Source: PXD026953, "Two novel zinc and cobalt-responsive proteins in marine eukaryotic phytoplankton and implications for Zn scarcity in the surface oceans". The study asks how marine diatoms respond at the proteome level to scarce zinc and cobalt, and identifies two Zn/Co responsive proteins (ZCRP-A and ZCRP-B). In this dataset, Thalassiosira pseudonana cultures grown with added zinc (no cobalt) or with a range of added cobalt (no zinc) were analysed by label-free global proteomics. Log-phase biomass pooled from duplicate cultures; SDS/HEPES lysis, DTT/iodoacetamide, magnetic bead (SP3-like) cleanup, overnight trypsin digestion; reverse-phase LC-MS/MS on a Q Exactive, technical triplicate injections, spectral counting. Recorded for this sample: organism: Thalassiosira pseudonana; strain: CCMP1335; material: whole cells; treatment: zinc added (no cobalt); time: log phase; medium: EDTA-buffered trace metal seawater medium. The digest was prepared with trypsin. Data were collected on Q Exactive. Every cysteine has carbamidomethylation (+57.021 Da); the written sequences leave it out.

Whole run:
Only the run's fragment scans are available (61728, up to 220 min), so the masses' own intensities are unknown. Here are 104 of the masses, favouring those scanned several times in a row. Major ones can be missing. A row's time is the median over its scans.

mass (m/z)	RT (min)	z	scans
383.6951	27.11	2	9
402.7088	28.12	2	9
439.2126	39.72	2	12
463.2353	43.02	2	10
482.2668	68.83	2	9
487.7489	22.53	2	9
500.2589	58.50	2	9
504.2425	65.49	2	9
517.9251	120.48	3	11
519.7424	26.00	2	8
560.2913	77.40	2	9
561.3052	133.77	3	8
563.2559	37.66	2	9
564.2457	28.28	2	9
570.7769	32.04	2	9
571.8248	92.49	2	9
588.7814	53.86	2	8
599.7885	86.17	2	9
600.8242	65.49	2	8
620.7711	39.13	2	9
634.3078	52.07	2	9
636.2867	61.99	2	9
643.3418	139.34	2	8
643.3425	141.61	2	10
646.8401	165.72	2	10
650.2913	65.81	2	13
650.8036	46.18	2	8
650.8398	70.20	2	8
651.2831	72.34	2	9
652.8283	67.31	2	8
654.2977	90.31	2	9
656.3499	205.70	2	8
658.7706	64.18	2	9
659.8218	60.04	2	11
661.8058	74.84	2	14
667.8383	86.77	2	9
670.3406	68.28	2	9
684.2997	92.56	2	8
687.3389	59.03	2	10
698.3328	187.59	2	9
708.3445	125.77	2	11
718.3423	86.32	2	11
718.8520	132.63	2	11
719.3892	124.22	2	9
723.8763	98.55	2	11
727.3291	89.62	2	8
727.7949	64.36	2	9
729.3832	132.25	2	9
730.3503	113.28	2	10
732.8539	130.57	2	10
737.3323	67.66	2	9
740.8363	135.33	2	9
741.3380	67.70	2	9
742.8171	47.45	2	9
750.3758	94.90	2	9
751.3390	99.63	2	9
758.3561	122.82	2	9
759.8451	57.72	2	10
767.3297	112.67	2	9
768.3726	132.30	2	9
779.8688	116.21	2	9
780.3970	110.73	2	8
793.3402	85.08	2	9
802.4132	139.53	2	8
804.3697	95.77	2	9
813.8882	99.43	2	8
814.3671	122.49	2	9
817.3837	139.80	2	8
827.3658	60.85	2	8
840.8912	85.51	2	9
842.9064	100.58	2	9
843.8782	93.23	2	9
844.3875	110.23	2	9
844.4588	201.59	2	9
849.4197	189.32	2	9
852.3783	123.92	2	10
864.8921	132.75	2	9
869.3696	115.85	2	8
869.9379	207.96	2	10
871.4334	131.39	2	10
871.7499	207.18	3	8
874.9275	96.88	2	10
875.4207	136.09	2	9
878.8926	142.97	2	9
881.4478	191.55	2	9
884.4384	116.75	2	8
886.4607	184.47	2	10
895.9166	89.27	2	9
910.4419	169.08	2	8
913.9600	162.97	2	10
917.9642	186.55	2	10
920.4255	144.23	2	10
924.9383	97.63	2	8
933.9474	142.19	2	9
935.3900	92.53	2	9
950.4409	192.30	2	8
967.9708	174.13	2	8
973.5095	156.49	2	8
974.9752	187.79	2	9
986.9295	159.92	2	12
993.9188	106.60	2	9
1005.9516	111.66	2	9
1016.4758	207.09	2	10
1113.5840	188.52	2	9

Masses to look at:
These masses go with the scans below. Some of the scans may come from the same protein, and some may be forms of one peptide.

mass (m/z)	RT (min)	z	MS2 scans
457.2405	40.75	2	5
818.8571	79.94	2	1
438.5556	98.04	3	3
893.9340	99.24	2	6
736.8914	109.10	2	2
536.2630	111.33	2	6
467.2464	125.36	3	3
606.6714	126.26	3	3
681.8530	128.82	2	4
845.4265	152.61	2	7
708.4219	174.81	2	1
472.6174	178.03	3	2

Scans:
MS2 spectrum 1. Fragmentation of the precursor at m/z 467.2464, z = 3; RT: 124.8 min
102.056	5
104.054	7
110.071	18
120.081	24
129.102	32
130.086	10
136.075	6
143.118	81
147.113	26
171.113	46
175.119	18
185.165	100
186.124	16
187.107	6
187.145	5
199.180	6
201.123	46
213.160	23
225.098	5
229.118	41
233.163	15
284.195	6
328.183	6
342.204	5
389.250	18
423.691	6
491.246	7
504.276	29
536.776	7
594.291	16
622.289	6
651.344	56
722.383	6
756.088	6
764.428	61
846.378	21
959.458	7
Candidate sequences: {"VLDLISHMESQK": 0.90}
From: Glyceraldehyde-3-phosphate dehydrogenase (gapC3, B8C247, Thalassiosira pseudonana)
Annotated peaks: Imm-E at 102.056; Imm-M at 104.054; Imm-H at 110.071; y1-H2O at 129.102; y1-NH3 at 130.086; y1 at 147.113; a2 at 185.165; b2 at 213.160; b3 at 328.183; internal-LDL at 342.204; y7 2+ at 423.691; y4 at 491.246; y9 2+ at 536.776; y10 2+ at 594.291; y5 at 622.289; y7 at 846.378; y8 at 959.458

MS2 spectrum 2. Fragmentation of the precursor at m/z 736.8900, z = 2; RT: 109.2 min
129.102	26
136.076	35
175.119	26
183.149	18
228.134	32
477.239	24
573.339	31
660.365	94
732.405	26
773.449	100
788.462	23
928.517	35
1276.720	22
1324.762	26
Candidate sequences: {"LNEDNIISPTLSR as its M+1 isotope": 0.90}
From: Uncharacterized protein (THAPSDRAFT_4516, B8BZH8, Thalassiosira pseudonana)
Annotated peaks: y1 at 175.119; b2 at 228.134; y5 at 573.339; y6 at 660.365; y7 at 773.449

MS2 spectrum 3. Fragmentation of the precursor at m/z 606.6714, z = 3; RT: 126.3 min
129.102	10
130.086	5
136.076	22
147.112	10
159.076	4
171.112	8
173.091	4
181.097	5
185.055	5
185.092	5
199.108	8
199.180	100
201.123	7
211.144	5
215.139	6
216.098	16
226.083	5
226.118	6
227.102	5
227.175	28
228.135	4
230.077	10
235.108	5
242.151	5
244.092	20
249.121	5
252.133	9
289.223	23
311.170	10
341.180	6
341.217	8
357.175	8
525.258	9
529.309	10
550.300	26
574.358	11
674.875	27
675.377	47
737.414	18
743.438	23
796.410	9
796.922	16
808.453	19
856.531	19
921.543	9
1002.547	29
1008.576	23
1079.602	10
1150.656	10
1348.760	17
Candidate sequences: no reliable match

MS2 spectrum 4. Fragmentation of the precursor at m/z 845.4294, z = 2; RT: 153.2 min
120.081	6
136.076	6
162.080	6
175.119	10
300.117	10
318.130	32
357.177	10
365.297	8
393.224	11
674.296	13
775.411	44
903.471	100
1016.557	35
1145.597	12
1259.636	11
Candidate sequences: {"TTDLNEIGAPVADAFR": 0.99}
From: Orn/DAP/Arg decarboxylase 2 N-terminal domain-containing protein (THAPSDRAFT_20613, B8BT13, Thalassiosira pseudonana)
Annotated peaks: Imm-F at 120.081; y1 at 175.119; b3-H2O at 300.117; b3 at 318.130; internal-LNE at 357.177; y3 at 393.224; b6 at 674.296; y7 at 775.411; y9 at 903.471; y10 at 1016.557; y11 at 1145.597; y12 at 1259.636

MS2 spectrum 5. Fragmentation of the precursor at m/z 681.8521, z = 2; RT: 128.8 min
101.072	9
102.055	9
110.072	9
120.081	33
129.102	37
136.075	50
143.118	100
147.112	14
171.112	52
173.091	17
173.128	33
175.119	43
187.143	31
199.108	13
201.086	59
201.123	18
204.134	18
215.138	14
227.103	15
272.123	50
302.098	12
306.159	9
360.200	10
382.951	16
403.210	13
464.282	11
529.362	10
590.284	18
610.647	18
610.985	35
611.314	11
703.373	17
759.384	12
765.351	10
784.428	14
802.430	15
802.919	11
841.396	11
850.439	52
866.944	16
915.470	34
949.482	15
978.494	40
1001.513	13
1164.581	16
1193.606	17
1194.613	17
Candidate sequences: {"AEALQFLTEGQR": 0.99}
From: Uncharacterized protein (THAPSDRAFT_23205, B8C429, Thalassiosira pseudonana)
Annotated peaks: Imm-Q at 101.072; Imm-E at 102.055; Imm-F at 120.081; a2 at 173.091; y1 at 175.119; b2 at 201.086; b3 at 272.123; y3 at 360.200; y5 at 590.284; y6 at 703.373; y7 at 850.439; y8 at 978.494

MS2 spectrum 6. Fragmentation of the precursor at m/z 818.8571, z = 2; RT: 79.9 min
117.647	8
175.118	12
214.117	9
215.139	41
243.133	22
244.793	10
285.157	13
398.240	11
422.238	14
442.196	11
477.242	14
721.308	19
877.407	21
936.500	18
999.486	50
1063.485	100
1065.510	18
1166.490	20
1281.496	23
Candidate sequences: {"ELIDCEGVEDGTGSR": 0.99}
From: Uncharacterized protein (THAPSDRAFT_10661, B8CE63, Thalassiosira pseudonana)
Annotated peaks: y1 at 175.118; a2 at 215.139; b2 at 243.133; y5 at 477.242; y7 at 721.308; y9 at 877.407; y12 at 1281.496

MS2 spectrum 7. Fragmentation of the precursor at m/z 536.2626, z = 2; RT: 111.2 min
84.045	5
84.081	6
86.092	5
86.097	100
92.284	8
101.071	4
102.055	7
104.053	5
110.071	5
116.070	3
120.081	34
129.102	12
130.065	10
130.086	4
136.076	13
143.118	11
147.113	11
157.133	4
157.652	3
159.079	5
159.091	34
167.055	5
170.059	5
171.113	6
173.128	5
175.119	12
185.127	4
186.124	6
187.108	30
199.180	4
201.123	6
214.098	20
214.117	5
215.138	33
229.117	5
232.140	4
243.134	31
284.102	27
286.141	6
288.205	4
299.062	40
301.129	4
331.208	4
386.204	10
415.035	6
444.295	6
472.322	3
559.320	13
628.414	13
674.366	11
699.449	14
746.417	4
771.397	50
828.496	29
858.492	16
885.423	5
Candidate sequences: {"WNPDDIVGR": 0.99}
From: Uncharacterized protein (THAPSDRAFT_10661, B8CE63, Thalassiosira pseudonana)
Annotated peaks: Imm-L/I at 86.097; Imm-W at 159.091; y1 at 175.119; y2 at 232.140; b2-NH3 at 284.102; b2 at 301.129; y3 at 331.208; y7 2+ at 386.204; y4 at 444.295; y5 at 559.320; y7 at 771.397

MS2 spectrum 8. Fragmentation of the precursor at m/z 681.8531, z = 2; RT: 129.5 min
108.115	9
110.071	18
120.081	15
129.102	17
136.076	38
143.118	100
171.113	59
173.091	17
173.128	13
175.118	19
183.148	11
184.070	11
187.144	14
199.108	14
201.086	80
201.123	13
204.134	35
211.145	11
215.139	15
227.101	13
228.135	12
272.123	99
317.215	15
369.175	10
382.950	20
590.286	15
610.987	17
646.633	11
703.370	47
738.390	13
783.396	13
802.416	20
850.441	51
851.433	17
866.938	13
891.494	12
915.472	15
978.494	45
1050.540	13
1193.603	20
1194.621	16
Same precursor as scan 5. Recurring here: scan 5's b2, b3, y1, y5, y6, y7 and y8.
Candidate sequences: {"AEALQFLTEGQR": 0.99}
From: Uncharacterized protein (THAPSDRAFT_23205, B8C429, Thalassiosira pseudonana)
Annotated peaks: Imm-F at 120.081; a2 at 173.091; y1 at 175.118; b2 at 201.086; b3 at 272.123; y5 at 590.286; y6 at 703.370; y7 at 850.441; y8 at 978.494

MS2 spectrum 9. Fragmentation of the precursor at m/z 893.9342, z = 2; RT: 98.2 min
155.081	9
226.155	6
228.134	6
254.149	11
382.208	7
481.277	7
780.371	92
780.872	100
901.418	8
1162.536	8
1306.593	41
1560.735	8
Candidate sequences: {"INPGVGSGGFSSSTTGFSK": 0.90}
From: Orn/DAP/Arg decarboxylase 2 N-terminal domain-containing protein (THAPSDRAFT_20613, B8BT13, Thalassiosira pseudonana)
Annotated peaks: internal-PG at 155.081; b2 at 228.134; internal-PGV at 254.149; b4 at 382.208; b5 at 481.277; y17 2+ at 780.371; y17 2+ isotope at 780.872; y9 at 901.418; y12 at 1162.536; y14 at 1306.593

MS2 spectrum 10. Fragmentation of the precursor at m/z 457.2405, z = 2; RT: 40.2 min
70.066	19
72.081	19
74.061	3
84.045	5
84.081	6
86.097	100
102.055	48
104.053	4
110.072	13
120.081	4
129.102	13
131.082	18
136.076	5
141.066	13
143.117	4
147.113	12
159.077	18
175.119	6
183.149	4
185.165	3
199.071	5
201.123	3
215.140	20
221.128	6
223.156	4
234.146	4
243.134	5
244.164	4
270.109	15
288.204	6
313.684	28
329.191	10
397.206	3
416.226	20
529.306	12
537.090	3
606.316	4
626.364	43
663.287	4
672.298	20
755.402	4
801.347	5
Candidate sequences: {"ASEPLSGPR": 0.99}
From: Uncharacterized protein (THAPSDRAFT_23205, B8C429, Thalassiosira pseudonana)
Annotated peaks: Imm-P at 70.066; Imm-E-H2O at 84.045; Imm-L/I at 86.097; Imm-E at 102.055; a2 at 131.082; b2-H2O at 141.066; b2 at 159.077; y1 at 175.119; internal-LS at 201.123; b3-H2O at 270.109; y6 2+ at 313.684; y3 at 329.191; y4 at 416.226; y5 at 529.306; y6 at 626.364; y7 at 755.402

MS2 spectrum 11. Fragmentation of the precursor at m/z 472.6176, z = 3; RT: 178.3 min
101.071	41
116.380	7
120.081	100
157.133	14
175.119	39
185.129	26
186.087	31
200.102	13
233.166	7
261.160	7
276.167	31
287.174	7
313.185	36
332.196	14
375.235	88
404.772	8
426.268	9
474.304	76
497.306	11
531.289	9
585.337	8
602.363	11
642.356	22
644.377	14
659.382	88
Candidate sequences: {"IAQLAFLGQVVTR": 0.99}
From: Fucoxanthin chlorophyll a/c protein 8 (Lhcf8, B8C261, Thalassiosira pseudonana)
Annotated peaks: Imm-Q at 101.071; Imm-F at 120.081; a2 at 157.133; y1 at 175.119; b2 at 185.129; internal-GQ at 186.087; internal-AQ at 200.102; internal-FL-CO at 233.166; internal-FL at 261.160; y2 at 276.167; b3 at 313.185; internal-LAF at 332.196; y3 at 375.235; b4 at 426.268; y4 at 474.304; b5 at 497.306; y5-NH3 at 585.337; y5 at 602.363; y6-NH3 at 642.356; b6 at 644.377; y6 at 659.382

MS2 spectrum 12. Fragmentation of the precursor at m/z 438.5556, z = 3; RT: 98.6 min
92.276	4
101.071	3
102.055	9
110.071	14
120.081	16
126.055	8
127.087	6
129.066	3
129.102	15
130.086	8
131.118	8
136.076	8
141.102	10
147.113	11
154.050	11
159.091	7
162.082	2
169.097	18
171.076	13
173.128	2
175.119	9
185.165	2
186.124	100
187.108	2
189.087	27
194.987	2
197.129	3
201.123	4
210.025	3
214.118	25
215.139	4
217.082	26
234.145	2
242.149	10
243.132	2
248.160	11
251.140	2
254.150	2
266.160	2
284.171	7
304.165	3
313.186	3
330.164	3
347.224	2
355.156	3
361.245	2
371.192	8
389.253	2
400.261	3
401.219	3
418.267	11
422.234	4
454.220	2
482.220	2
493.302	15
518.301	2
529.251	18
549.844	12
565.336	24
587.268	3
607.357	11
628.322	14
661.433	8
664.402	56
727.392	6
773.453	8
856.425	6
Candidate sequences: {"SELQEVVGGMHK": 0.99}
From: RS24, ribosomal protein 24 40S small ribosomal subunit (RS24, B8C5V1, Thalassiosira pseudonana)
Annotated peaks: Imm-Q at 101.071; Imm-E at 102.055; Imm-H at 110.071; y1-H2O at 129.102; y1-NH3 at 130.086; y1 at 147.113; a2 at 189.087; internal-VGG at 214.118; b2 at 217.082; y2-H2O at 266.160; y2 at 284.171; internal-VVGG at 313.186; b3 at 330.164; internal-ELQ at 371.192; y4-H2O at 454.220; y5 at 529.251; b5 at 587.268; y6 at 628.322; y7 at 727.392; y8 at 856.425

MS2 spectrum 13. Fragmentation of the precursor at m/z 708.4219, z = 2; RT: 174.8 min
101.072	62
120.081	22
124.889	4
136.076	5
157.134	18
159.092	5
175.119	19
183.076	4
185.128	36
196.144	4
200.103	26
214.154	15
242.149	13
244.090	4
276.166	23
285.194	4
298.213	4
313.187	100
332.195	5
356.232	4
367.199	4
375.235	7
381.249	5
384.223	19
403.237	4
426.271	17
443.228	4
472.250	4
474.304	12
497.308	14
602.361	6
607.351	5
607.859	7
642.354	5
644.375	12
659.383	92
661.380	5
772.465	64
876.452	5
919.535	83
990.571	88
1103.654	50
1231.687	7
The same neutral mass as scan 11, in a different charge state, but 3 min earlier. Shared peaks include scan 11's b5, b6, y1, y2, y3, y4, y5 and y6.
Candidate sequences: {"IAQLAFLGQVVTR": 0.99}
From: Fucoxanthin chlorophyll a/c protein 8 (Lhcf8, B8C261, Thalassiosira pseudonana)
Annotated peaks: Imm-Q at 101.072; Imm-F at 120.081; a2 at 157.134; y1 at 175.119; b2 at 185.128; internal-AQ at 200.103; internal-QL-CO at 214.154; internal-QL at 242.149; y2 at 276.166; a3 at 285.194; b3 at 313.187; internal-LAF at 332.195; y3 at 375.235; internal-AQLA at 384.223; b4 at 426.271; y4 at 474.304; b5 at 497.308; y5 at 602.361; y11-H2O 2+ at 607.351; y6-NH3 at 642.354; b6 at 644.375; y6 at 659.383; y7 at 772.465; y8 at 919.535; y9 at 990.571; y10 at 1103.654

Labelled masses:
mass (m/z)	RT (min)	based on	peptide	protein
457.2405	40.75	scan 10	ASEPLSGPR	Uncharacterized protein (B8C429)
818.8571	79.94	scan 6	ELIDCEGVEDGTGSR	Uncharacterized protein (B8CE63)
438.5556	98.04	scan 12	SELQEVVGGMHK	RS24
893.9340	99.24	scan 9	INPGVGSGGFSSSTTGFSK	Orn/DAP/Arg decarboxylase 2 N-terminal domain-containing protein (B8BT13)
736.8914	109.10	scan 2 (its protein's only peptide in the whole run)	LNEDNIISPTLSR as its M+1 isotope	Uncharacterized protein (B8BZH8) (rests on one peptide)
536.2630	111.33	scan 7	WNPDDIVGR	Uncharacterized protein (B8CE63)
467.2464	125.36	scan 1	VLDLISHMESQK	gapC3
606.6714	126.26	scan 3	not assigned	-
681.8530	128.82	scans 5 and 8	AEALQFLTEGQR	Uncharacterized protein (B8C429)
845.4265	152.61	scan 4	TTDLNEIGAPVADAFR	Orn/DAP/Arg decarboxylase 2 N-terminal domain-containing protein (B8BT13)
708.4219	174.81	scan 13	IAQLAFLGQVVTR	Lhcf8
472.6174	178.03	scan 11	IAQLAFLGQVVTR	Lhcf8

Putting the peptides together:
- Scans 4 and 9: 2 peptides of Orn/DAP/Arg decarboxylase 2 N-terminal domain-containing protein (THAPSDRAFT_20613, B8BT13, Thalassiosira pseudonana). These scans cover residues 182-200 and 285-300 of its 484 residues.
- Scans 5, 8 and 10: 2 peptides of Uncharacterized protein (THAPSDRAFT_23205, B8C429, Thalassiosira pseudonana). These scans cover residues 409-420 and 501-509 of its 515 residues.
- Scans 6 and 7: 2 peptides of Uncharacterized protein (THAPSDRAFT_10661, B8CE63, Thalassiosira pseudonana). These scans cover residues 336-344 and 356-370 of its 664 residues.